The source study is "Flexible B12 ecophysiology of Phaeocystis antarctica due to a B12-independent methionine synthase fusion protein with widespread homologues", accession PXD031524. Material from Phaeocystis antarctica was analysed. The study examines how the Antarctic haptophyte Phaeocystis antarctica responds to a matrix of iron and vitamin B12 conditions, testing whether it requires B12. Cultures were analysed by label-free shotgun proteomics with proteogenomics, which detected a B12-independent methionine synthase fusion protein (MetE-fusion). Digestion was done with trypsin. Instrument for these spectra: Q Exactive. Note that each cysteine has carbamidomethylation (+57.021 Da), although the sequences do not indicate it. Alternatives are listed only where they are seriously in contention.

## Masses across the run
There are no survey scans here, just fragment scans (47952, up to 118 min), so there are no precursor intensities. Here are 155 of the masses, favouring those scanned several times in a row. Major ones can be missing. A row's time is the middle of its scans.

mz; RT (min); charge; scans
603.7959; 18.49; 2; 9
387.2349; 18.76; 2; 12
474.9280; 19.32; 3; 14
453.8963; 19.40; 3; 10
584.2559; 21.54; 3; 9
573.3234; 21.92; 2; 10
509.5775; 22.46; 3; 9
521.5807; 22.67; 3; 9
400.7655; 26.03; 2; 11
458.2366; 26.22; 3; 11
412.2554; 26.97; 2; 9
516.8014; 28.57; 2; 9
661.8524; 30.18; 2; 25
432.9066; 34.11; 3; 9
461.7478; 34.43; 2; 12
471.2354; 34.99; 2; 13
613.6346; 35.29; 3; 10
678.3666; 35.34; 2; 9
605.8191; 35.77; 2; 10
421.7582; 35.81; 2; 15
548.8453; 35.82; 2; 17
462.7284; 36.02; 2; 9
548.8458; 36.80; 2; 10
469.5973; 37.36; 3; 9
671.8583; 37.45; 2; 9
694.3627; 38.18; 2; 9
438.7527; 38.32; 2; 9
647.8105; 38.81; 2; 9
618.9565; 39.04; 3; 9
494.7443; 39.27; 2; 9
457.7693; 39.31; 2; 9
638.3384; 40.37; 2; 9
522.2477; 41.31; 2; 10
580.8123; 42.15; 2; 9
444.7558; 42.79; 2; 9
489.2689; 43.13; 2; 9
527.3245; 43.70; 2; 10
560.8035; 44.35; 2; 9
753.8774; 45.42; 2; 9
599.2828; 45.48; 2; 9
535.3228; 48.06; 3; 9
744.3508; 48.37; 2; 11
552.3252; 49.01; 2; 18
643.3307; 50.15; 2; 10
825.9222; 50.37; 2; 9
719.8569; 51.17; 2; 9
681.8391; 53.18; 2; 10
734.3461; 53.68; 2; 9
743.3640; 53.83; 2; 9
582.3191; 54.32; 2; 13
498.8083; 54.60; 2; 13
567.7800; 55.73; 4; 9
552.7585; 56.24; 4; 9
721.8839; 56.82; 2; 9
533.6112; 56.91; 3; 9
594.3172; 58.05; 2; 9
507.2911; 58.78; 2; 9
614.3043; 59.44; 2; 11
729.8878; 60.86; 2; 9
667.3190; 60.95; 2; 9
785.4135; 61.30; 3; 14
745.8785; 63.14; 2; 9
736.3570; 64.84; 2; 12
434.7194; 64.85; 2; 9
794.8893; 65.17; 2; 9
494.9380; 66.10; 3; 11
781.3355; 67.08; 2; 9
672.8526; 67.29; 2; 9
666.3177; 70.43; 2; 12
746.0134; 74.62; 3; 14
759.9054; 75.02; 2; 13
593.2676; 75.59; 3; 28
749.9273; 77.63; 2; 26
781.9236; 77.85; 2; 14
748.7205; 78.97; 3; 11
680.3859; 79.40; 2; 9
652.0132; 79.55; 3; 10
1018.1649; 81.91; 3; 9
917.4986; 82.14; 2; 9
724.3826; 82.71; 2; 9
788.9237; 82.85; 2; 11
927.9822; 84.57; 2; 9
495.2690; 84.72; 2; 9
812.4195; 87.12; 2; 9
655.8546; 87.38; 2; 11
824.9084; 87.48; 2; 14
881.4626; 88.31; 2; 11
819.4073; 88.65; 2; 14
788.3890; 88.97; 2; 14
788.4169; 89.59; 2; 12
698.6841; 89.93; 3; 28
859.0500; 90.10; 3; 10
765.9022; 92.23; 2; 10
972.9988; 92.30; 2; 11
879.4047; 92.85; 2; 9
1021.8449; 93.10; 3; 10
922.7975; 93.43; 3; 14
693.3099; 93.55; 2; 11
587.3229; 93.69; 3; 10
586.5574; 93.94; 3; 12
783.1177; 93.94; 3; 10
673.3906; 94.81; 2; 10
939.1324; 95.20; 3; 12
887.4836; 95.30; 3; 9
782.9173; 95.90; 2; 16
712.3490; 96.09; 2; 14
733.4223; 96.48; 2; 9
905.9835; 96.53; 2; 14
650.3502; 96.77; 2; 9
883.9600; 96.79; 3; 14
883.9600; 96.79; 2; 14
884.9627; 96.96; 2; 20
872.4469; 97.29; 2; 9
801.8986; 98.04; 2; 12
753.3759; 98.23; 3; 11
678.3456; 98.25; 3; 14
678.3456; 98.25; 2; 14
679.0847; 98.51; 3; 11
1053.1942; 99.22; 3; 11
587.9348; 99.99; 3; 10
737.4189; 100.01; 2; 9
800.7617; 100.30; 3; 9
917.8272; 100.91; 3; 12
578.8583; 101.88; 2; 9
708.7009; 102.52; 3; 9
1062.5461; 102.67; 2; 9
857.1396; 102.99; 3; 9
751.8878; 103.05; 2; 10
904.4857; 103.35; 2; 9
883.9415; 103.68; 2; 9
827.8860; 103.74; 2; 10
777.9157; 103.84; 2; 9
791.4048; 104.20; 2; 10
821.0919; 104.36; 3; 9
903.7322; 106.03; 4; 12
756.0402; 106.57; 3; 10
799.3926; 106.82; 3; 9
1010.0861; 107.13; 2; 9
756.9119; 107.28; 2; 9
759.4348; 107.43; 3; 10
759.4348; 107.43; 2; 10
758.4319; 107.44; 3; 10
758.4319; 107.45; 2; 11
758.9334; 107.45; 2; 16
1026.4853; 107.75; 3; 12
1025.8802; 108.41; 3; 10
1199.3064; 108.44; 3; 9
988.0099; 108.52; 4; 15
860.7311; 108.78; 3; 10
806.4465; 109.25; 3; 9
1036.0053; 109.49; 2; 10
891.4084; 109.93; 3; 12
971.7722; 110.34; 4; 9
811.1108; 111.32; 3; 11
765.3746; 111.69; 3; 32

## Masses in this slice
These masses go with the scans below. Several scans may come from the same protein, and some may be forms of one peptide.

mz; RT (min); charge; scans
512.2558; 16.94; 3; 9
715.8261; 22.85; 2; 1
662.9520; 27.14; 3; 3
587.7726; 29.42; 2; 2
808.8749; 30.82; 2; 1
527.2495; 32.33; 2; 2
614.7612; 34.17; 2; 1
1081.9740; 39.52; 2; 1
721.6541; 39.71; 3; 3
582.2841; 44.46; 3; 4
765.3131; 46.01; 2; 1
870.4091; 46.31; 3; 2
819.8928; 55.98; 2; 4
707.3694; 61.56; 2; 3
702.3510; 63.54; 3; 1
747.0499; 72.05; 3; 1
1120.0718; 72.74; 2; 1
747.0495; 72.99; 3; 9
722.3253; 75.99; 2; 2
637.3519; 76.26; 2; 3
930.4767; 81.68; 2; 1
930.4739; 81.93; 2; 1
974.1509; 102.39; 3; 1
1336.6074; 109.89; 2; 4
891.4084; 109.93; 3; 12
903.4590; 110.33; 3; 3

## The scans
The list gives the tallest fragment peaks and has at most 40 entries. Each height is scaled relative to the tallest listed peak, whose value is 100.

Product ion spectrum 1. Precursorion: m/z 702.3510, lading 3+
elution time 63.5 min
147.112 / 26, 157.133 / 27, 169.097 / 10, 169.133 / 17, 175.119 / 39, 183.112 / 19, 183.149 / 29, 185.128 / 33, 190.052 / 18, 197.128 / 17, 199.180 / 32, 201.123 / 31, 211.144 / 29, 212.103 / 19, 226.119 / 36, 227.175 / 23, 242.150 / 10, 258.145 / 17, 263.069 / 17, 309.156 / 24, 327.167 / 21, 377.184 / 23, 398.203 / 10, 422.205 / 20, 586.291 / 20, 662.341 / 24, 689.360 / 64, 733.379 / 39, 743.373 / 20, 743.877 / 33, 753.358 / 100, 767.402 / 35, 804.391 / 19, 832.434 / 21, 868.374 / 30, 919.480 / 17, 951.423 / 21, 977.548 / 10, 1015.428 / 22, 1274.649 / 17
Ion assignments: y6 753.358, y6-CH4SO 689.360, b8 767.402, b2 185.128, y7 868.374, a2 157.133, y1 147.112, internal-PQT-H2O 309.156, y6²⁺ 377.184, y8 1015.428, internal-PQT 327.167, y8-CH4SO 951.423, internal-PLLM(ox)D 586.291, y3 422.205, y7-CH4SO 804.391, y2-NH3 258.145, y11-CH4SO 1274.649, internal-PQTA 398.203, b10 977.548
Peptide matches:
1. IAANPQTAPLLM(ox)DPSFM(ox)QK, very likely, 90%
Source protein: STI1 domain-containing protein (PANT1444_LOCUS3404, A0A7S0E4X2)

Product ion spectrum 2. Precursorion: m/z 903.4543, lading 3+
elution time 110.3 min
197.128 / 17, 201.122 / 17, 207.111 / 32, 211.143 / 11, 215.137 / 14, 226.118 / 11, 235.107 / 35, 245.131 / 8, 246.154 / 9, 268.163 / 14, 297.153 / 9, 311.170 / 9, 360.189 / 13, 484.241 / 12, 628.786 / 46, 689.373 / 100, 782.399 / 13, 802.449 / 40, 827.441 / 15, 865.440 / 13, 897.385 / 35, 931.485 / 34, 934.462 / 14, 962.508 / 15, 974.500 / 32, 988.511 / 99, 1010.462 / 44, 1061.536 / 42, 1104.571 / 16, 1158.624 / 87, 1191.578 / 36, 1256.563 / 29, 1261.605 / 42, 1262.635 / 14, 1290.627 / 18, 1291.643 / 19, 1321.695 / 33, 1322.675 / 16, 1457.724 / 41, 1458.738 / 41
Ion assignments: y6 689.373, y9 988.511, y11 1158.624, b9 1010.462, y7 802.449, b8 897.385, y8 931.485, y12 1321.695, b11-H2O 1256.563, internal-TL-H2O 197.128, internal-TL 215.137, internal-PQ 226.118, internal-LP 211.143, internal-PQA 297.153, y2 246.154, b2 245.131
Peptide matches:
1. FPGM(ox)TSPYLYTLYGLGELPQAFAR, very likely, 90%
Source protein: Rab GDP dissociation inhibitor (PANT1444_LOCUS17475, A0A7S0HWU8)

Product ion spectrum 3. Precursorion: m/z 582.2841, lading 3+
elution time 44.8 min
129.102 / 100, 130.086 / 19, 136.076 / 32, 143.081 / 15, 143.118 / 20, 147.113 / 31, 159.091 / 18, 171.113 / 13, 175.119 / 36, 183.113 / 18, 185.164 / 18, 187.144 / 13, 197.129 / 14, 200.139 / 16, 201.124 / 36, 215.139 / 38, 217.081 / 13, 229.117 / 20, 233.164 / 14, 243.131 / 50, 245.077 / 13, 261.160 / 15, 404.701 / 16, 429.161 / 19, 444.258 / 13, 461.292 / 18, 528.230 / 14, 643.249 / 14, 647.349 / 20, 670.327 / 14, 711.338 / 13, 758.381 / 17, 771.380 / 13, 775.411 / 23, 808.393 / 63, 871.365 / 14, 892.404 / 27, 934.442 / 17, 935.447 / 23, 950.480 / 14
Ion assignments: y1-H2O 129.102, y1 147.113, y6 775.411, y5 647.349, y1-NH3 130.086, internal-PSED 429.161, imm W 159.091, y3 461.292, y6-NH3 758.381, b2 197.129, b5 528.230, b8 871.365, y3-NH3 444.258
Peptide matches:
1. VPSEDVDEVQADWKK, near certain, 99%
Source protein: Uncharacterized protein (PANT1444_LOCUS13378, A0A7S0EUJ4)

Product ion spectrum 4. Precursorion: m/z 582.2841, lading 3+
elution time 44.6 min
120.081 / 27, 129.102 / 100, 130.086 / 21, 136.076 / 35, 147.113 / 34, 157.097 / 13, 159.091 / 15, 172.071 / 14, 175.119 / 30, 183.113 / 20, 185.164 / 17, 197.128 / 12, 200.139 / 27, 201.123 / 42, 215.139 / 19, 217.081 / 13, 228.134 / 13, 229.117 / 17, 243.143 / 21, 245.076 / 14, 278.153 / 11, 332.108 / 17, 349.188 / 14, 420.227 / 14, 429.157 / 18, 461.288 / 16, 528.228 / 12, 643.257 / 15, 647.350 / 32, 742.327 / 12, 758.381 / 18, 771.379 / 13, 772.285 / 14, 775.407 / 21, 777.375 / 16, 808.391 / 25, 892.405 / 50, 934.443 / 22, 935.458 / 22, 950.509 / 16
The same precursor as scan 3 and at about the same time. Recurring here: that scan's b2, b5, y1, y3, y5 and y6.
Ion assignments: y1-H2O 129.102, y1 147.113, y5 647.350, y1-NH3 130.086, y6 775.407, y6-NH3 758.381, internal-SED 332.108, y3 461.288, imm W 159.091, internal-PSEDVD 643.257, b5 528.228, b7 742.327, b2 197.128
Peptide matches:
1. VPSEDVDEVQADWKK, near certain, 99%
Source protein: Uncharacterized protein (PANT1444_LOCUS13378, A0A7S0EUJ4)

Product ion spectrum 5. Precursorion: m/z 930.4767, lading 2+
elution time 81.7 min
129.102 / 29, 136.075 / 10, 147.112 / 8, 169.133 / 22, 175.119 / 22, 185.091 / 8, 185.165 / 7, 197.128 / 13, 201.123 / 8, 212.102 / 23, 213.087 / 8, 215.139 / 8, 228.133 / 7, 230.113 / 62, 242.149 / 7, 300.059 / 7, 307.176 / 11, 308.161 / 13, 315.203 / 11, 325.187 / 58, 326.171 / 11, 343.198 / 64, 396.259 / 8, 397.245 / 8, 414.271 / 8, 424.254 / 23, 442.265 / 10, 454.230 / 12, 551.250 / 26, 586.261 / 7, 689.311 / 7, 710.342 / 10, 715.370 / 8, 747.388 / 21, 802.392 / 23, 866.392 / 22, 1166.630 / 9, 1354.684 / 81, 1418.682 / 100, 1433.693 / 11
Ion assignments: y13 1418.682, y13-CH4SO 1354.684, b3 343.198, b2 230.113, b3-H2O 325.187, y1-H2O 129.102, y5 551.250, b2-H2O 212.102, y8-CH4SO 802.392, b4-H2O 424.254, internal-VP-CO 169.133, y8 866.392, internal-VP 197.128, internal-PVEQ 454.230, b3-NH3 326.171, a3 315.203, b4 442.265, a4 414.271, internal-LS 201.123, b2-NH3 213.087, internal-TL 215.139, y1 147.112, y7-CH4SO 689.311, internal-QV 228.133
Peptide matches:
1. QTLVPVEQVLSDAGM(ox)EK, very likely, 90%
Source protein: Heat shock protein 70 (PANT1444_LOCUS8550, A0A7S0EHN2)

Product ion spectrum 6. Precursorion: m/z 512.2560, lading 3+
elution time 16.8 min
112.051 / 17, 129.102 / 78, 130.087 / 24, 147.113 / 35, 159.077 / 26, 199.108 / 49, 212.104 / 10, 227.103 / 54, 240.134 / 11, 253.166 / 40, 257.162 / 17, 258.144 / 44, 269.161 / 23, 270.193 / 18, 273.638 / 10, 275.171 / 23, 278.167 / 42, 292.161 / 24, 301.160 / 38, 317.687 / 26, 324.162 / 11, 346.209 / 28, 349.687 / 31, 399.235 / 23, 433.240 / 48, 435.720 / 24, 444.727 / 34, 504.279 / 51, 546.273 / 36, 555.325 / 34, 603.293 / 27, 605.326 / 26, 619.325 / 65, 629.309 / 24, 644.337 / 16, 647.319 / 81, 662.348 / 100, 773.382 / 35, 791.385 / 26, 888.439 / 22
Ion assignments: y7 662.348, b5 647.319, y1-H2O 129.102, a5 619.325, internal-PE 227.103, y5 504.279, internal-TP 199.108, y4 433.240, y2-NH3 258.144, b2-NH3 253.166, b4 546.273, y1 147.113, y8-H2O 773.382, y9²⁺ 444.727, y3 346.209, internal-GT 159.077, y6 605.326, y8 791.385, y1-NH3 130.087, b5-H2O 629.309, y9-H2O²⁺ 435.720, y2 275.171, b3 399.235, y9 888.439, b2 270.193, y2-H2O 257.162, y7-H2O 644.337, b5²⁺ 324.162, b4²⁺ 273.638
Peptide matches:
1. IREM(ox)TPEGTASAQK, near certain, 99%
Source protein: WW domain-containing protein (PANT1444_LOCUS6066, A0A7S0HCT2)

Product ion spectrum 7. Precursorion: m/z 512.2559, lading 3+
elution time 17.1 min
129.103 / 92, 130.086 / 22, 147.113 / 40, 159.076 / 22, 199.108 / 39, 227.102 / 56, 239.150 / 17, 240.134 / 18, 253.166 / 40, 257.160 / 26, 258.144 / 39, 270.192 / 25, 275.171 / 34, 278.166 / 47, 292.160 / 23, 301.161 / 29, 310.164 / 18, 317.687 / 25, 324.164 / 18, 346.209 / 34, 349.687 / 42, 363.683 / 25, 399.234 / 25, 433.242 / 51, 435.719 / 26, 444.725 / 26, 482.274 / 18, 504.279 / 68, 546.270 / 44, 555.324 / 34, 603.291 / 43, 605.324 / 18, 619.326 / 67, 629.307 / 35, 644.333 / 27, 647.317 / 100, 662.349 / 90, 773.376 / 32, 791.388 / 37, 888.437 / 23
Same precursor as scan 6 and at about the same time. The peaks in common include that scan's y3, y4, y5, y6, y7, y8, y9 and y9²⁺.
Ion assignments: b5 647.317, y1-H2O 129.103, y7 662.349, y5 504.279, a5 619.326, internal-PE 227.102, y4 433.242, b4 546.270, b2-NH3 253.166, y1 147.113, internal-TP 199.108, y2-NH3 258.144, y8 791.388, b5-H2O 629.307, y2 275.171, y3 346.209, y8-H2O 773.376, y7-H2O 644.333, y2-H2O 257.160, y9-H2O²⁺ 435.719, y9²⁺ 444.725, b2 270.192, b3 399.234, b6-H2O²⁺ 363.683, y9 888.437, internal-GT 159.076, y1-NH3 130.086, b4-CH4SO 482.274, b5²⁺ 324.164, y6 605.324
Peptide matches:
1. IREM(ox)TPEGTASAQK, near certain, 99%
Source protein: WW domain-containing protein (PANT1444_LOCUS6066, A0A7S0HCT2)

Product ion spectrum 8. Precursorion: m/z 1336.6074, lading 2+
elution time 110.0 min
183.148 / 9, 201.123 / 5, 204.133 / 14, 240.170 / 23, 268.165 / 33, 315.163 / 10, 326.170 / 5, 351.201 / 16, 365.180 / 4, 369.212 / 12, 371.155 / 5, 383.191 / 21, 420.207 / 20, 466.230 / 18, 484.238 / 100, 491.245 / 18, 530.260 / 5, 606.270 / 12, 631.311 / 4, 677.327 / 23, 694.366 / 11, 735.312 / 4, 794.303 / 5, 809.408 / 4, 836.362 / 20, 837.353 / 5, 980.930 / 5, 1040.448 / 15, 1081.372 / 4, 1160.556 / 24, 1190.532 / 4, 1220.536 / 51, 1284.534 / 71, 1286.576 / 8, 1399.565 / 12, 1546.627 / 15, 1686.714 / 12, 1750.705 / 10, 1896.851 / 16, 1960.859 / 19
Ion assignments: internal-PGITD 484.238, y12 1284.534, y12-CH4SO 1220.536, internal-LPG 268.165, internal-PLGFFD 677.327, b4 383.191, y4 420.207, y8 836.362, y18 1960.859, y5 491.245, y18-CH4SO 1896.851, y10 1040.448, y14 1546.627, y2 204.133, y6 606.270, internal-PGIT 369.212, y16-CH4SO 1686.714, y13 1399.565, y3-H2O 315.163, y16 1750.705, b3 326.170, a2 201.123, y18²⁺ 980.930, b4-H2O 365.180, y7 735.312, b8 809.408
Peptide matches:
1. DLPGITDPLGFFDPM(ox)GFTEDASEGK, near certain, 98%
Source protein: Uncharacterized protein (PANT1444_LOCUS19713, A0A7S0I2E6)

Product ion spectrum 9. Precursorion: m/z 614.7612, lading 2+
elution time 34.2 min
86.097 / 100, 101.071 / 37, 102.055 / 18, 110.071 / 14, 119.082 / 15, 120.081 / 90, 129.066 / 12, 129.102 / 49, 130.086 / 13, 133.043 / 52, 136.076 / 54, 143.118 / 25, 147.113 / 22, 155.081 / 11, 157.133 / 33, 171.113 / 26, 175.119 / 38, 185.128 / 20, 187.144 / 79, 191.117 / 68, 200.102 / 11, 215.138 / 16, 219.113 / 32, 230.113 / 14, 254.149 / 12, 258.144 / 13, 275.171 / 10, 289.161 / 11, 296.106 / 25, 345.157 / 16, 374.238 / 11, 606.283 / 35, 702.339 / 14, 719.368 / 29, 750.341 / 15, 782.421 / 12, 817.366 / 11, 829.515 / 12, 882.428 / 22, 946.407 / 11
Ion assignments: imm L/I 86.097, imm F 120.081, a2 191.117, y1 175.119, b2 219.113, imm E 102.055, y6-CH4SO 702.339, y8-CH4SO 946.407, y7-CH4SO 817.366
Peptide matches:
1. AFEDSLM(ox)EDR, toss-up, 60%
Source protein: STI1 domain-containing protein (PANT1444_LOCUS3404, A0A7S0E4X2), if the peptide is right

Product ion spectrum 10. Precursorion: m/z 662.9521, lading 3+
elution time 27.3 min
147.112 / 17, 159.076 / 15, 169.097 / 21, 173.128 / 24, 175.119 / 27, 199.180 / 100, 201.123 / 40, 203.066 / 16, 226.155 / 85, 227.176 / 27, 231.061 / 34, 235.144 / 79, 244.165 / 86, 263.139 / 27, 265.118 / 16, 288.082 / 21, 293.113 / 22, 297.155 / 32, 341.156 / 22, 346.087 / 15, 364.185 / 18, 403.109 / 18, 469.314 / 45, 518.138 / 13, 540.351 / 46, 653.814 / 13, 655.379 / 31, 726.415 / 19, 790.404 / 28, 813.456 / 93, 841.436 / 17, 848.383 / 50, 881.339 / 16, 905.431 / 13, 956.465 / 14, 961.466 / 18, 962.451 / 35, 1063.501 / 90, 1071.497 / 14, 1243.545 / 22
Ion assignments: a2 199.180, y2 244.165, y2-H2O 226.155, y5 540.351, y4 469.314, y6 655.379, b2 227.176, y12 1243.545, internal-DDG 288.082, y7 726.415, internal-DDDG 403.109, y1 147.112, y8 841.436, internal-DDD 346.087, y10 1071.497, y9 956.465
Peptide matches:
1. LLDDDGDGDDN(deam)DADAPKPK, near certain, 99%
Source protein: Uncharacterized protein (PANT1444_LOCUS13378, A0A7S0EUJ4)

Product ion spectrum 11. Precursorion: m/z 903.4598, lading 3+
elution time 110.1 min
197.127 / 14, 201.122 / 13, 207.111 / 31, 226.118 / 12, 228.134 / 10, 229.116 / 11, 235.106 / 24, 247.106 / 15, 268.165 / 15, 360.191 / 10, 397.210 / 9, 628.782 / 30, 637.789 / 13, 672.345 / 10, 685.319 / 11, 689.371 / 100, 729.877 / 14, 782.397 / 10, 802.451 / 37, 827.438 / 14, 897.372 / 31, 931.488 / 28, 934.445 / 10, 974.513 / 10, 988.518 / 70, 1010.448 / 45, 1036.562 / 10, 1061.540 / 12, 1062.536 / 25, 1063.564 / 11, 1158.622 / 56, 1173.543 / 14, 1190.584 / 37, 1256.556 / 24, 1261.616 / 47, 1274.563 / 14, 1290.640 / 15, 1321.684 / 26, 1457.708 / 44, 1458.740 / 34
Same precursor as scan 2 and at about the same time. Shared peaks include scan 2's b8, b9, y6, y7, y8, y9, y11 and y12.
Ion assignments: y6 689.371, y9 988.518, y11 1158.622, b9 1010.448, y7 802.451, b8 897.372, y8 931.488, y12 1321.684, b11-H2O 1256.556, b11 1274.563, b10 1173.543, internal-PQ 226.118, y6-NH3 672.345, y18²⁺ 1036.562, internal-GLG 228.134, internal-GELP 397.210
Peptide matches:
1. FPGM(ox)TSPYLYTLYGLGELPQAFAR, very likely, 90%
Source protein: Rab GDP dissociation inhibitor (PANT1444_LOCUS17475, A0A7S0HWU8)
Further peaks fit a co-eluting peptide: AYLPVAESFGFTSFLR [z=2] - b2 235.106, y7 827.438, y9 1061.540, y10 1190.584, y11 1261.616

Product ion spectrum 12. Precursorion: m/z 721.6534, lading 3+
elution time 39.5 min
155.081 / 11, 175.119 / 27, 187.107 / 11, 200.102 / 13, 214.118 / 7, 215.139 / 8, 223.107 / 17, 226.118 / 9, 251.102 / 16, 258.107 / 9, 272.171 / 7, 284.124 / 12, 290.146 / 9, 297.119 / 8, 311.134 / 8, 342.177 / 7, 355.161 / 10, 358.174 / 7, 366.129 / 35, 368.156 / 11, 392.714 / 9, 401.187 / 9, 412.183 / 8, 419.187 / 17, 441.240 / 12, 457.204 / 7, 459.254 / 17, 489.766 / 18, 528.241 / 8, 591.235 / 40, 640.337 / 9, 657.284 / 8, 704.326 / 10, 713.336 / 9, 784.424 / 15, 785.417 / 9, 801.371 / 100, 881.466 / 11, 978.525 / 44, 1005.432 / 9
Ion assignments: y7 801.371, y5 591.235, y1 175.119, y3 419.187, internal-AQ 200.102, b5-H2O 368.156, y6 704.326, b3 258.107, y9 1005.432, y2 290.146, y7²⁺ 401.187, b7 528.241, b4-H2O 297.119, b6 457.204, internal-AAA 214.118
Peptide matches:
1. GAEGAAAAVAQM(ox)NGM(ox)PLGDEDR, very likely, 90%
Source protein: RRM domain-containing protein (PANT1444_LOCUS16759, A0A7S0HUR2)

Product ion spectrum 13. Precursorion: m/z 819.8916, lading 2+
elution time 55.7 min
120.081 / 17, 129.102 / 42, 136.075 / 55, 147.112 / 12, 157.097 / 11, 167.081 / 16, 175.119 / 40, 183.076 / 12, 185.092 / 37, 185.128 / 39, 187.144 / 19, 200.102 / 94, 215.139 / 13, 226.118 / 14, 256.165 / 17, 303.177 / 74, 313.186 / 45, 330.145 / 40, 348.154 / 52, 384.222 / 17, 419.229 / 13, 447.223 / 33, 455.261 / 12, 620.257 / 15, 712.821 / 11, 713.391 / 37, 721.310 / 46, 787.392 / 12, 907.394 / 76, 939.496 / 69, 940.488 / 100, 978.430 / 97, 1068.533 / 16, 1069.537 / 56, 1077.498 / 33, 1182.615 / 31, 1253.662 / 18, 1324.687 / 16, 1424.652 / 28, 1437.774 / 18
Ion assignments: y8 978.430, y7 907.394, y2 303.177, imm Y 136.075, internal-PSY 348.154, y6 721.310, y1 175.119, internal-PSY-H2O 330.145, internal-PSYV 447.223, y9 1077.498, y12 1424.652, a2 187.144, y5 620.257, b2 215.139, y12²⁺ 712.821
Peptide matches:
1. ITPSYVAWTSDDQR, near certain, 99%
Source protein: Heat shock protein 70 (PANT1444_LOCUS8550, A0A7S0EHN2)

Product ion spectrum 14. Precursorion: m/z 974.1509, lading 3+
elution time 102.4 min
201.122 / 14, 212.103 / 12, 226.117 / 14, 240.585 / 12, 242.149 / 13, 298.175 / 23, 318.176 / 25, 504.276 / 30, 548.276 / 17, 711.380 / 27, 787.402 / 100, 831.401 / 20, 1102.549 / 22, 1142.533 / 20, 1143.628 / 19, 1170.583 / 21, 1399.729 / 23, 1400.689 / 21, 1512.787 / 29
Ion assignments: y7 787.402, y5 504.276, b13 1512.787, b6 711.380, y3 318.176, b3 298.175, b10 1170.583, internal-LQ 242.149
Peptide matches:
1. (ac)-AALQERPFSQTQLFCSNLPWSVNGK, very likely, 90%
Source protein: RRM domain-containing protein (PANT1444_LOCUS16759, A0A7S0HUR2)

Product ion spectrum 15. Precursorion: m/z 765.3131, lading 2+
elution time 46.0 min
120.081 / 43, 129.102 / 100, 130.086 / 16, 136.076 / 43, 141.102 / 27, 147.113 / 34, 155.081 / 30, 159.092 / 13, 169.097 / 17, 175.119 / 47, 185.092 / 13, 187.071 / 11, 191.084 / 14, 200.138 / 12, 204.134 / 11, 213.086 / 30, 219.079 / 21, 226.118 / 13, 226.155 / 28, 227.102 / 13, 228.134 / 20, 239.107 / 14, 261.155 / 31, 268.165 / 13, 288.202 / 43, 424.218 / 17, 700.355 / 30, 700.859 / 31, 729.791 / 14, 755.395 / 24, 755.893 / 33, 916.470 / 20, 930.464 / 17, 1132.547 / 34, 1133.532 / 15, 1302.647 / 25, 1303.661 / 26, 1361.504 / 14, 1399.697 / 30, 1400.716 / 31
Ion assignments: y1-H2O 129.102, imm Y 136.076, y1 147.113, y2 261.155, a2 141.102, y3 424.218, b2 169.097, y1-NH3 130.086, y12²⁺ 729.791, imm W 159.092
Peptide matches:
1. APDGGDWDEYYNK, very likely, 90%
Source protein: Uncharacterized protein (PANT1444_LOCUS13378, A0A7S0EUJ4)
Further peaks fit a co-eluting peptide: KPGLSEEQIEEIR [z=2] - y1 175.119, b2 226.155, y2 288.202, y7 916.470, y9 1132.547, y11 1302.647, y12 1399.697

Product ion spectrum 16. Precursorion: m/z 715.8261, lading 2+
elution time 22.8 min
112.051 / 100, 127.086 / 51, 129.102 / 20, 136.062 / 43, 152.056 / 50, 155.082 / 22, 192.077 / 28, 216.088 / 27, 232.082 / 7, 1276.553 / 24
Ion assignments: a2 127.086, y12 1276.553, b2 155.082
Peptide matches:
1. GPPCTVRPCAGTAS, toss-up, 60%
Source protein: Apple domain-containing protein (PANT1444_LOCUS1088, A0A7S0E0N9), if the peptide is right

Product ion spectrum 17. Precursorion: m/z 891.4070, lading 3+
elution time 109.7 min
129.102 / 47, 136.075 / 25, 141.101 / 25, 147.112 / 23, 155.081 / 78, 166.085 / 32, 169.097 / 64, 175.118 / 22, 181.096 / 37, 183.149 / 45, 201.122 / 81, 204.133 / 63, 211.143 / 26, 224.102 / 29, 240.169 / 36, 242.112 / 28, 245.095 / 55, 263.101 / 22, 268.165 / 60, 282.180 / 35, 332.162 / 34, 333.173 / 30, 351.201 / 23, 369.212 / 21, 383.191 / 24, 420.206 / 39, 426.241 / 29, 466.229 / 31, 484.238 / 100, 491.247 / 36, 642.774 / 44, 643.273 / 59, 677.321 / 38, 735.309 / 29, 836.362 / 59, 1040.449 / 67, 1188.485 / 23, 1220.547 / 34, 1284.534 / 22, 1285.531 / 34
The same neutral mass as scan 8, in a different charge state and at about the same time. The peaks in common include that scan's b4, y2, y4, y5, y7, y8, y10 and y12.
Ion assignments: internal-PGITD 484.238, a2 201.122, y10 1040.449, y2 204.133, internal-LPG 268.165, y8 836.362, y12²⁺ isotope 643.273, y1-H2O 129.102, y12²⁺ 642.774, y4 420.206, internal-PLGFFD 677.321, y5 491.247, y12 isotope 1285.531, y3 333.173, y7 735.309, b4 383.191, y1 147.112, y12 1284.534, internal-PGIT 369.212
Peptide matches:
1. DLPGITDPLGFFDPM(ox)GFTEDASEGK, very likely, 90%
Source protein: Uncharacterized protein (PANT1444_LOCUS19713, A0A7S0I2E6)

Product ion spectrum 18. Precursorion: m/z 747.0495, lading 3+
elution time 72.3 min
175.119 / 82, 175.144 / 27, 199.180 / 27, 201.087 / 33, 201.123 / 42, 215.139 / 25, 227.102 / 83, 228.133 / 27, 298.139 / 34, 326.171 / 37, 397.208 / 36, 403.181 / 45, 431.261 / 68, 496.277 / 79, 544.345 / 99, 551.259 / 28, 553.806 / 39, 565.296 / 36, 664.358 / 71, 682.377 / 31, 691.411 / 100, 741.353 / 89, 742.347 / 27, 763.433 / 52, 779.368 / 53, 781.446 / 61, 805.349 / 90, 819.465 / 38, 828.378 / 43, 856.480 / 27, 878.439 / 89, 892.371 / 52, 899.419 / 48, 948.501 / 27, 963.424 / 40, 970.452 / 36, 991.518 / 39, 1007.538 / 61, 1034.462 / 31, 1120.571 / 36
Ion assignments: y7 805.349, y7-CH4SO 741.353, internal-PE 227.102, y1 175.119, b5 496.277, b7-H2O 664.358, b10 1007.538, b8 781.446, y8 892.371, b8-H2O 763.433, y9-CH4SO 899.419, y7²⁺ 403.181, y9 963.424, b3 326.171, b4 397.208, internal-PEA 298.139, internal-EA 201.087, b7 682.377, y10 1034.462
Peptide matches:
1. VPEAVVSVPEVVAASPAEM(ox)ADR, near certain, 98%
Source protein: Uncharacterized protein (PANT1444_LOCUS9794, A0A7S0HL02)

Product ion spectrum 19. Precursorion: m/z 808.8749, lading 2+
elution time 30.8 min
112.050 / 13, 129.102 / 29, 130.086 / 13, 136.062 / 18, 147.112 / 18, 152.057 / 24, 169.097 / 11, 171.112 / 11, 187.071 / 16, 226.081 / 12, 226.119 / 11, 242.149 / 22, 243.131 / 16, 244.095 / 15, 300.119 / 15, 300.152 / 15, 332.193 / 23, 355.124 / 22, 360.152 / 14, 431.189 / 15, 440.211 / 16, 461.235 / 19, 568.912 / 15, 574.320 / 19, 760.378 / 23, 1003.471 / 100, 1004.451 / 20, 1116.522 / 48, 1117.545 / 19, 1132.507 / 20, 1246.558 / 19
Ion assignments: y10 1003.471, y1-H2O 129.102, y3 332.193, y7 760.378, b3 242.149, y11 1132.507, y5 574.320, y12 1246.558, y4 461.235, y1 147.112, internal-EG 187.071, internal-EN 244.095, y1-NH3 130.086, internal-EN-H2O 226.081, internal-GI 171.112
Peptide matches:
1. AGIENEGGEGELENAK, near certain, 99%
Source protein: Fatty acid desaturase domain-containing protein (PANT1444_LOCUS13305, A0A7S0EUC6)

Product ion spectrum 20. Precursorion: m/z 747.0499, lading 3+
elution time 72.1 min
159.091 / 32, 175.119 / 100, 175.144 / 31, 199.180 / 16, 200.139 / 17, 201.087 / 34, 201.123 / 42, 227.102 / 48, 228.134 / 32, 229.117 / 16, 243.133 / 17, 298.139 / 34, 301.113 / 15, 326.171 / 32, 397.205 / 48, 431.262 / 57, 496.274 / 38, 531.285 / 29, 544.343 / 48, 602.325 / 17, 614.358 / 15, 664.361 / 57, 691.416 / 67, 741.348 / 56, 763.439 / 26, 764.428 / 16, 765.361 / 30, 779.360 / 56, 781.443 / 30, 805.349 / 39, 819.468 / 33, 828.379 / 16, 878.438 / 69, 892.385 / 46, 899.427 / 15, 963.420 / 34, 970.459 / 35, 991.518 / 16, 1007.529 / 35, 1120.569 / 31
The same precursor as scan 18 and at about the same time. The peaks in common include that scan's b4, b5, b8, b10, y1, y7, y8 and y9.
Ion assignments: y1 175.119, b7-H2O 664.361, y7-CH4SO 741.348, b4 397.205, y8 892.385, y7 805.349, b5 496.274, b10 1007.529, y10-CH4SO 970.459, internal-PEA 298.139, y9 963.420, b3 326.171, b8 781.443, b8-H2O 763.439, y8-CH4SO 828.379
Peptide matches:
1. VPEAVVSVPEVVAASPAEM(ox)ADR, very likely, 90%
Source protein: Uncharacterized protein (PANT1444_LOCUS9794, A0A7S0HL02)

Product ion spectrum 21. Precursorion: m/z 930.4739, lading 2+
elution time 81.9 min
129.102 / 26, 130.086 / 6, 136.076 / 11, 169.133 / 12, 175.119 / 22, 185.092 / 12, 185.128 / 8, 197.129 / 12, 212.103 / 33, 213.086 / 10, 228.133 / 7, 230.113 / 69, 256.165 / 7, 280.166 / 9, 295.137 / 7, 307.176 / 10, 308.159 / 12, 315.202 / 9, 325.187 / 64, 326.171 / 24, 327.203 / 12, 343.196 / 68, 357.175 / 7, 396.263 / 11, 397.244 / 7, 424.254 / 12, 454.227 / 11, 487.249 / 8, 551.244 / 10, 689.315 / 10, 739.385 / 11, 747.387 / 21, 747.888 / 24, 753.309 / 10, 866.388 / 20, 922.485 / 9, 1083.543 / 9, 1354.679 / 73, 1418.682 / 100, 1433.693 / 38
Same precursor as scan 5 and at about the same time. The peaks in common include that scan's b2, b3, y5, y8 and y13.
Ion assignments: y13 1418.682, y13-CH4SO 1354.679, b2 230.113, b3 343.196, b3-H2O 325.187, b2-H2O 212.103, y1-H2O 129.102, b3-NH3 326.171, y8 866.388, internal-VP-CO 169.133, internal-VP 197.129, b4-H2O 424.254, internal-PVEQ 454.227, b2-NH3 213.086, y7 753.309, y5 551.244, a3 315.202, y5-CH4SO 487.249, internal-QV 228.133, internal-VEQ 357.175, y1-NH3 130.086
Peptide matches:
1. QTLVPVEQVLSDAGM(ox)EK, very likely, 90%
Source protein: Heat shock protein 70 (PANT1444_LOCUS8550, A0A7S0EHN2)

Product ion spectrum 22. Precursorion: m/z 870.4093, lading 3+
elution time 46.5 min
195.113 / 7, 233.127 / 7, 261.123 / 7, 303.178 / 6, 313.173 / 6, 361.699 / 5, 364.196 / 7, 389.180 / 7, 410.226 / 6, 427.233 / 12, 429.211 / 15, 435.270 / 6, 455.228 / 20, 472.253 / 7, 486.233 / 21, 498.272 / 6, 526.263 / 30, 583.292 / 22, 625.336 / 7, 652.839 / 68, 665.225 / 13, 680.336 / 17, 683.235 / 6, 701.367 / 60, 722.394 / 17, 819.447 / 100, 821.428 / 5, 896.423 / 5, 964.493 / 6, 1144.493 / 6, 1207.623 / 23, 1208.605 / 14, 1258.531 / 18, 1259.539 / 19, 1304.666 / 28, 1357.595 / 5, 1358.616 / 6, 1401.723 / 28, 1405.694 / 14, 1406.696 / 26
Ion assignments: y7 819.447, y11²⁺ 652.839, y12²⁺ 701.367, internal-PPPYA 526.263, y12 1401.723, y11 1304.666, y10 1207.623, internal-PPYQ 486.233, internal-PPPY 455.228, internal-PPPYQP 680.336, y6 722.394, internal-PPYA 429.211, b6-H2O 665.225, internal-PP 195.113, internal-PY 261.123, y5 625.336, internal-PYQ 389.180, internal-PY-CO 233.127, y5²⁺ 313.173, b6 683.235, y7²⁺ 410.226, y2 303.178, b11-CH4SO 1144.493, y6²⁺ 361.699
Peptide matches:
1. M(ox)M(ox)ADTTPPPYAPPPYQPPPPQQR, very likely, 90%
Source protein: Mitochondrial import inner membrane translocase subunit TIM17 (PANT1444_LOCUS21084, A0A7S0I5F5)

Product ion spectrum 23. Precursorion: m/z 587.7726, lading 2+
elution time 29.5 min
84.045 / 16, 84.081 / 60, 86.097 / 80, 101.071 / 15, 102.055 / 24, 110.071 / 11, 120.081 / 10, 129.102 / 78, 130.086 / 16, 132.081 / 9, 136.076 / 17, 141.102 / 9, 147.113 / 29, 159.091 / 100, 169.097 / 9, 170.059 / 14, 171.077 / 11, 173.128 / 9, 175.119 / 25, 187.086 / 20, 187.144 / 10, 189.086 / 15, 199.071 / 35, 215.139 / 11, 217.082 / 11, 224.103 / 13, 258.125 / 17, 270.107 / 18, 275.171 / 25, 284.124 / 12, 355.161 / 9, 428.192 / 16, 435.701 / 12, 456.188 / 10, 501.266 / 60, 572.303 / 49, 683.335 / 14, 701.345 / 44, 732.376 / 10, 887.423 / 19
Ion assignments: imm W 159.091, y1-H2O 129.102, imm K-NH3 84.081, y5 501.266, y6 572.303, y7 701.345, b2-H2O 199.071, y1 147.113, y3 275.171, a1 102.055, y8 887.423, b3-H2O 270.107, internal-AW 258.125, y1-NH3 130.086, imm E-H2O 84.045, a2 189.086, y7-H2O 683.335, y8-NH3²⁺ 435.701, internal-PEG 284.124, b2 217.082, b4-H2O 456.188, internal-AP-CO 141.102, internal-APEG 355.161, internal-AP 169.097
Peptide matches:
1. ESAWEAPEGAK, near certain, 99%
Source protein: WW domain-containing protein (PANT1444_LOCUS6066, A0A7S0HCT2)

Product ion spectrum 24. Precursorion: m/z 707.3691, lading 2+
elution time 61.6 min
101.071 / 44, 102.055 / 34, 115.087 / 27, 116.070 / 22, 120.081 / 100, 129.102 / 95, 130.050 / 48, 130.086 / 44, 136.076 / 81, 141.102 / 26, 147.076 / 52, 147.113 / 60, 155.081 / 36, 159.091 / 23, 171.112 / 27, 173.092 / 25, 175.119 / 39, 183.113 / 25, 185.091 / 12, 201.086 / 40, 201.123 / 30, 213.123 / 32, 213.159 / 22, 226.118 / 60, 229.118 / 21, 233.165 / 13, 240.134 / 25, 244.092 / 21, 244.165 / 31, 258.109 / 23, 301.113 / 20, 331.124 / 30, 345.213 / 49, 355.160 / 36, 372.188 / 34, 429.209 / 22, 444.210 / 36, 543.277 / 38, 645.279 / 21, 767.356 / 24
Ion assignments: y1 147.076, y1-NH3 130.050, imm Q 101.071, b5 444.210, y3-NH3 355.160, y3 372.188, b2 201.123, internal-SGAD 331.124, b2-H2O 183.113, b3-H2O 240.134, y2-NH3 258.109, y4 429.209, internal-GAD 244.092, y6 645.279
Peptide matches:
1. ISGADLVLTDGPQQ, very likely, 90%
Source protein: Rab GDP dissociation inhibitor (PANT1444_LOCUS17475, A0A7S0HWU8)

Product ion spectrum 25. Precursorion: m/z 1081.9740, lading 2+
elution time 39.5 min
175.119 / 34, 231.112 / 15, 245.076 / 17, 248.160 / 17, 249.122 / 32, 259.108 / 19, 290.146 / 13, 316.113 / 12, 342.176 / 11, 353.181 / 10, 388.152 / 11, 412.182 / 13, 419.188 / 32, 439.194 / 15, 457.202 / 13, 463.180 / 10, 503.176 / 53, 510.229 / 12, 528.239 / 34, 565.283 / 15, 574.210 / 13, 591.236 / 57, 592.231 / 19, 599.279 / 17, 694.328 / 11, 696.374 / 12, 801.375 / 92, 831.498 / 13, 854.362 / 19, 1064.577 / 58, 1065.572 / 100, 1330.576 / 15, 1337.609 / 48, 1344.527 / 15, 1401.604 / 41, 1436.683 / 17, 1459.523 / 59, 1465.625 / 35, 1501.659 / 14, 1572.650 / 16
Same neutral mass as scan 12, at another charge and at about the same time. Recurring here: that scan's b6, b7, y1, y2, y3, y5 and y7.
Ion assignments: y7 801.375, y5 591.236, y13-CH4SO 1401.604, y1 175.119, b7 528.239, y3 419.188, b8 599.279, b6-H2O 439.194, y12-CH4SO 1330.576, y2 290.146, y5-NH3 574.210, b6 457.202, b7-H2O 510.229
Peptide matches:
1. GAEGAAAAVAQM(ox)NGM(ox)PLGDEDR, very likely, 90%
Source protein: RRM domain-containing protein (PANT1444_LOCUS16759, A0A7S0HUR2)

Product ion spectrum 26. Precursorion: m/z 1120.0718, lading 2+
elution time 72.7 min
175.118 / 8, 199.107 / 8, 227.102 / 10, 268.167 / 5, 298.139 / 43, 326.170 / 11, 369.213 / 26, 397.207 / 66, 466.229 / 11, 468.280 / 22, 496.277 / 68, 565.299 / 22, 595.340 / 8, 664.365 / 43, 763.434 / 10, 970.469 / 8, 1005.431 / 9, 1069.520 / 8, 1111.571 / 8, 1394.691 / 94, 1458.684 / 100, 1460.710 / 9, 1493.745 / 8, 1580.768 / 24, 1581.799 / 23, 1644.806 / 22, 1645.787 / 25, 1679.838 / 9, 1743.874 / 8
Same neutral mass as scan 20, at another charge. Shared peaks include scan 20's b3, b4, b5 and y1.
Ion assignments: y14 1458.684, y14-CH4SO 1394.691, b5 496.277, b4 397.207, internal-PEA 298.139, b7-H2O 664.365, a4 369.213, a5 468.280, b3 326.170, internal-PE 227.102, b8-H2O 763.434, y11-CH4SO 1069.520, y1 175.118, y15-CH4SO 1493.745, internal-PE-CO 199.107, b6 595.340
Peptide matches:
1. VPEAVVSVPEVVAASPAEM(ox)ADR, very likely, 90%
Source protein: Uncharacterized protein (PANT1444_LOCUS9794, A0A7S0HL02)

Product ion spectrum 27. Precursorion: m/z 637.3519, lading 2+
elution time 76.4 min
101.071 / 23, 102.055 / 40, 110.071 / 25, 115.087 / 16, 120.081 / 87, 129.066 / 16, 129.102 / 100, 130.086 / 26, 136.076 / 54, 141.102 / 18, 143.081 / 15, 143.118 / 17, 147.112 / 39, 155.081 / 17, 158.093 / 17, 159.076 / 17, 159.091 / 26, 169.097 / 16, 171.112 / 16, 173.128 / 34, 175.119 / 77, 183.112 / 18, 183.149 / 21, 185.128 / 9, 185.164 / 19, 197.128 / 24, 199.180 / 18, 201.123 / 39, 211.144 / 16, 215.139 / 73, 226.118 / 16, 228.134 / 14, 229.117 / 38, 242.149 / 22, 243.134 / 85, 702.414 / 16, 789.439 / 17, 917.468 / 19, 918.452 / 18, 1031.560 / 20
Ion assignments: b2 243.134, y1 175.119, a2 215.139, imm E 102.055, y7 789.439, y1-NH3 158.093, y6 702.414
Peptide matches:
1. IEELSTLLAER, very likely, 90%
Source protein: Uncharacterized protein (PANT1444_LOCUS17353, A0A7S0HWH5)

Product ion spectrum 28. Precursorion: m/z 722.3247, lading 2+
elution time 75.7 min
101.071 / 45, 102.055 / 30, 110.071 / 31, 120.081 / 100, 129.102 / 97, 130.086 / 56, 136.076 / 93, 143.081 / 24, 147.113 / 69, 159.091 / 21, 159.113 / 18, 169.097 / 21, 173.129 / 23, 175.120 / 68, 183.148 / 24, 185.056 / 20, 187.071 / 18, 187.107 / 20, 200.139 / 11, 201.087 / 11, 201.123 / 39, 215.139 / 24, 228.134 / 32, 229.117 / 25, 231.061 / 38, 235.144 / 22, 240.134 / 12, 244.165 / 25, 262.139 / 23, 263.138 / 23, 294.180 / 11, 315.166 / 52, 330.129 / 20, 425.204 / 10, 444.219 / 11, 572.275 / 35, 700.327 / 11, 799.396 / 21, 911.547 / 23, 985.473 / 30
Ion assignments: imm F 120.081, y1-H2O 129.102, imm Y 136.076, y1 147.113, y1-NH3 130.086, imm Q 101.071, internal-VE-CO 201.123, b2 231.061, y4 572.275, internal-VQ 228.134, imm E 102.055, y7 985.473, internal-VE 229.117, y2 262.139, imm W 159.091, y6 799.396, b3 330.129, internal-VQ-CO 200.139, y5 700.327, y3 425.204
Peptide matches:
1. DDVEWVQFYDK, near certain, 99%
Source protein: WW domain-containing protein (PANT1444_LOCUS6066, A0A7S0HCT2)

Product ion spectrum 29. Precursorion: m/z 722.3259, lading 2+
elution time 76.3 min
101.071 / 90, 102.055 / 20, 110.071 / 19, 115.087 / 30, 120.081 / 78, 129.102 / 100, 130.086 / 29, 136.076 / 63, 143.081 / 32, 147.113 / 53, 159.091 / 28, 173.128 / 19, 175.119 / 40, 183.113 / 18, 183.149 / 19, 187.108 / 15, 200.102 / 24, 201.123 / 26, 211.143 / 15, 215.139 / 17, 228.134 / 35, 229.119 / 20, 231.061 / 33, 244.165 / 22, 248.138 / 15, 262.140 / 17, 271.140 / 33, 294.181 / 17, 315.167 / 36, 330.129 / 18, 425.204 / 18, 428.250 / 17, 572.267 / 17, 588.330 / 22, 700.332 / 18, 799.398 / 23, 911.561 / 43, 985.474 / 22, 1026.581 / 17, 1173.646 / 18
The same precursor as scan 28. The peaks in common include that scan's b3, y1, y2, y3, y4, y5, y6 and y7.
Ion assignments: y1-H2O 129.102, imm Q 101.071, imm F 120.081, imm Y 136.076, y1 147.113, b2 231.061, y1-NH3 130.086, imm W 159.091, y6 799.398, y7 985.474, imm E 102.055, y3 425.204, b3 330.129, y5 700.332, y4 572.267, y2 262.140
Peptide matches:
1. DDVEWVQFYDK, near certain, 99%
Source protein: WW domain-containing protein (PANT1444_LOCUS6066, A0A7S0HCT2)

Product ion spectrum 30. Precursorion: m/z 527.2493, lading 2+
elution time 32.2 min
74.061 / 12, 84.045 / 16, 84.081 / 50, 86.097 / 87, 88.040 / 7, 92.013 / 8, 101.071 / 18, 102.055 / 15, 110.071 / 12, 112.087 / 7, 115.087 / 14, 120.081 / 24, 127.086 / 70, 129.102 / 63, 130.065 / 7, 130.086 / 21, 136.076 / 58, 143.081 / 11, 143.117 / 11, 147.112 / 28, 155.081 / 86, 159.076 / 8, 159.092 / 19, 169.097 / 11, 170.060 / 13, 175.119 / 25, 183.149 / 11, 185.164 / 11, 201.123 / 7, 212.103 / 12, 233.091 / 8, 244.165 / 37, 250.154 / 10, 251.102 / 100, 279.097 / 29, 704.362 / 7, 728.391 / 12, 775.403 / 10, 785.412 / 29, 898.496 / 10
Ion assignments: a2 251.102, y1-H2O 129.102, imm Y 136.076, imm K-NH3 84.081, y2 244.165, b2 279.097, y1 147.112, y1-NH3 130.086, y7 775.403, y6 704.362, a1 88.040
Peptide matches:
1. DYAVDM(ox)VPK, near certain, 99%
Source protein: Rab GDP dissociation inhibitor (PANT1444_LOCUS17475, A0A7S0HWU8)

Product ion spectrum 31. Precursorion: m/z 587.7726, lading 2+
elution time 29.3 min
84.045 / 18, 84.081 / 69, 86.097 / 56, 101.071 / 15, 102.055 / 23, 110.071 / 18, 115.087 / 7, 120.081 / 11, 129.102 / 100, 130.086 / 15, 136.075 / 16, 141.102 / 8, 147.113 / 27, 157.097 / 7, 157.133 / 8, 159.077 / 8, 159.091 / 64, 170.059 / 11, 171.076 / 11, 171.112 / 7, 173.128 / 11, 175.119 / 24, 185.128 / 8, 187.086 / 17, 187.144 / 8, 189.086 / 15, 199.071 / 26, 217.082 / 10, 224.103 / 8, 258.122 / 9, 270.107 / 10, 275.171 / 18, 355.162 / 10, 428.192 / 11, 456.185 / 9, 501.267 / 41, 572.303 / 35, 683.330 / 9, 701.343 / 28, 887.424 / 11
Same precursor as scan 23 and at about the same time. The peaks in common include that scan's b2, y1, y3, y5, y6, y7 and y8.
Ion assignments: y1-H2O 129.102, imm K-NH3 84.081, imm W 159.091, y5 501.267, y6 572.303, y7 701.343, y1 147.113, b2-H2O 199.071, a1 102.055, imm E-H2O 84.045, y3 275.171, y1-NH3 130.086, a2 189.086, y8 887.424, internal-APEG 355.162, b2 217.082, b3-H2O 270.107, y7-H2O 683.330, internal-AW 258.122, b4-H2O 456.185, internal-SA 159.077
Peptide matches:
1. ESAWEAPEGAK, near certain, 99%
Source protein: WW domain-containing protein (PANT1444_LOCUS6066, A0A7S0HCT2)

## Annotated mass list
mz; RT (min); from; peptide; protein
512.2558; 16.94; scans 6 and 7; IREM(ox)TPEGTASAQK; WW domain-containing protein (A0A7S0HCT2)
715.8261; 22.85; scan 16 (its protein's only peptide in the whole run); GPPCTVRPCAGTAS (uncertain); Apple domain-containing protein (A0A7S0E0N9), if the peptide is right (rests on one peptide)
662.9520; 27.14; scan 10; LLDDDGDGDDN(deam)DADAPKPK; Uncharacterized protein (A0A7S0EUJ4)
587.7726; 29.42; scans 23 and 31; ESAWEAPEGAK; WW domain-containing protein (A0A7S0HCT2)
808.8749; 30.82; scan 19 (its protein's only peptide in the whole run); AGIENEGGEGELENAK; Fatty acid desaturase domain-containing protein (A0A7S0EUC6) (rests on one peptide)
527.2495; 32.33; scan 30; DYAVDM(ox)VPK; Rab GDP dissociation inhibitor (A0A7S0HWU8)
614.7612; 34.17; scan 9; AFEDSLM(ox)EDR (uncertain); STI1 domain-containing protein (A0A7S0E4X2), if the peptide is right
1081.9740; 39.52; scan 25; GAEGAAAAVAQM(ox)NGM(ox)PLGDEDR; RRM domain-containing protein (A0A7S0HUR2)
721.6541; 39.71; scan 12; GAEGAAAAVAQM(ox)NGM(ox)PLGDEDR; RRM domain-containing protein (A0A7S0HUR2)
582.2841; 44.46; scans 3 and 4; VPSEDVDEVQADWKK; Uncharacterized protein (A0A7S0EUJ4)
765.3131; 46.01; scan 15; APDGGDWDEYYNK; Uncharacterized protein (A0A7S0EUJ4)
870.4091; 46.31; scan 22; M(ox)M(ox)ADTTPPPYAPPPYQPPPPQQR; Mitochondrial import inner membrane translocase subunit TIM17 (A0A7S0I5F5)
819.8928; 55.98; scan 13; ITPSYVAWTSDDQR; Heat shock protein 70 (A0A7S0EHN2)
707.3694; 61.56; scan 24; ISGADLVLTDGPQQ; Rab GDP dissociation inhibitor (A0A7S0HWU8)
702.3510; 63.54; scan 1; IAANPQTAPLLM(ox)DPSFM(ox)QK; STI1 domain-containing protein (A0A7S0E4X2)
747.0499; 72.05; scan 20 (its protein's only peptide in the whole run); VPEAVVSVPEVVAASPAEM(ox)ADR; Uncharacterized protein (A0A7S0HL02) (rests on one peptide)
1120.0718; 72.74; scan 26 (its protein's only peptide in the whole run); VPEAVVSVPEVVAASPAEM(ox)ADR; Uncharacterized protein (A0A7S0HL02) (rests on one peptide)
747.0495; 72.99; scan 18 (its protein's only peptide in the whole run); VPEAVVSVPEVVAASPAEM(ox)ADR; Uncharacterized protein (A0A7S0HL02) (rests on one peptide)
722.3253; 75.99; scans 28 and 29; DDVEWVQFYDK; WW domain-containing protein (A0A7S0HCT2)
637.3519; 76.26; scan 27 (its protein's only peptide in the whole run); IEELSTLLAER; Uncharacterized protein (A0A7S0HWH5) (rests on one peptide)
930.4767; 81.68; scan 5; QTLVPVEQVLSDAGM(ox)EK; Heat shock protein 70 (A0A7S0EHN2)
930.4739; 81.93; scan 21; QTLVPVEQVLSDAGM(ox)EK; Heat shock protein 70 (A0A7S0EHN2)
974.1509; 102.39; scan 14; (ac)-AALQERPFSQTQLFCSNLPWSVNGK; RRM domain-containing protein (A0A7S0HUR2)
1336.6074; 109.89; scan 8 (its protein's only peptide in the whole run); DLPGITDPLGFFDPM(ox)GFTEDASEGK; Uncharacterized protein (A0A7S0I2E6) (rests on one peptide)
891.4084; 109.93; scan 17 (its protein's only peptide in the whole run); DLPGITDPLGFFDPM(ox)GFTEDASEGK; Uncharacterized protein (A0A7S0I2E6) (rests on one peptide)
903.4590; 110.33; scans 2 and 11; FPGM(ox)TSPYLYTLYGLGELPQAFAR; Rab GDP dissociation inhibitor (A0A7S0HWU8)

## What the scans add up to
- Scans 2, 11, 24 and 30: 3 peptides of Rab GDP dissociation inhibitor (PANT1444_LOCUS17475, A0A7S0HWU8). These scans cover residues 78-86, 238-261 and 463-476 of its 476 residues.
- Scans 3, 4, 10 and 15: 3 peptides of Uncharacterized protein (PANT1444_LOCUS13378, A0A7S0EUJ4). These scans cover residues 90-104, 120-138 and 188-200 of its 273 residues.
- Scans 5, 13 and 21: 2 peptides of Heat shock protein 70 (PANT1444_LOCUS8550, A0A7S0EHN2). These scans cover residues 109-122 and 384-400 of its 423 residues.
- Scans 6, 7, 23, 28, 29 and 31: 3 peptides of WW domain-containing protein (PANT1444_LOCUS6066, A0A7S0HCT2). These scans cover residues 20-30 and 44-68 of its 150 residues.
- Scans 12, 14 and 25: 2 peptides of RRM domain-containing protein (PANT1444_LOCUS16759, A0A7S0HUR2). These scans cover residues 2-26 and 60-81 of its 118 residues.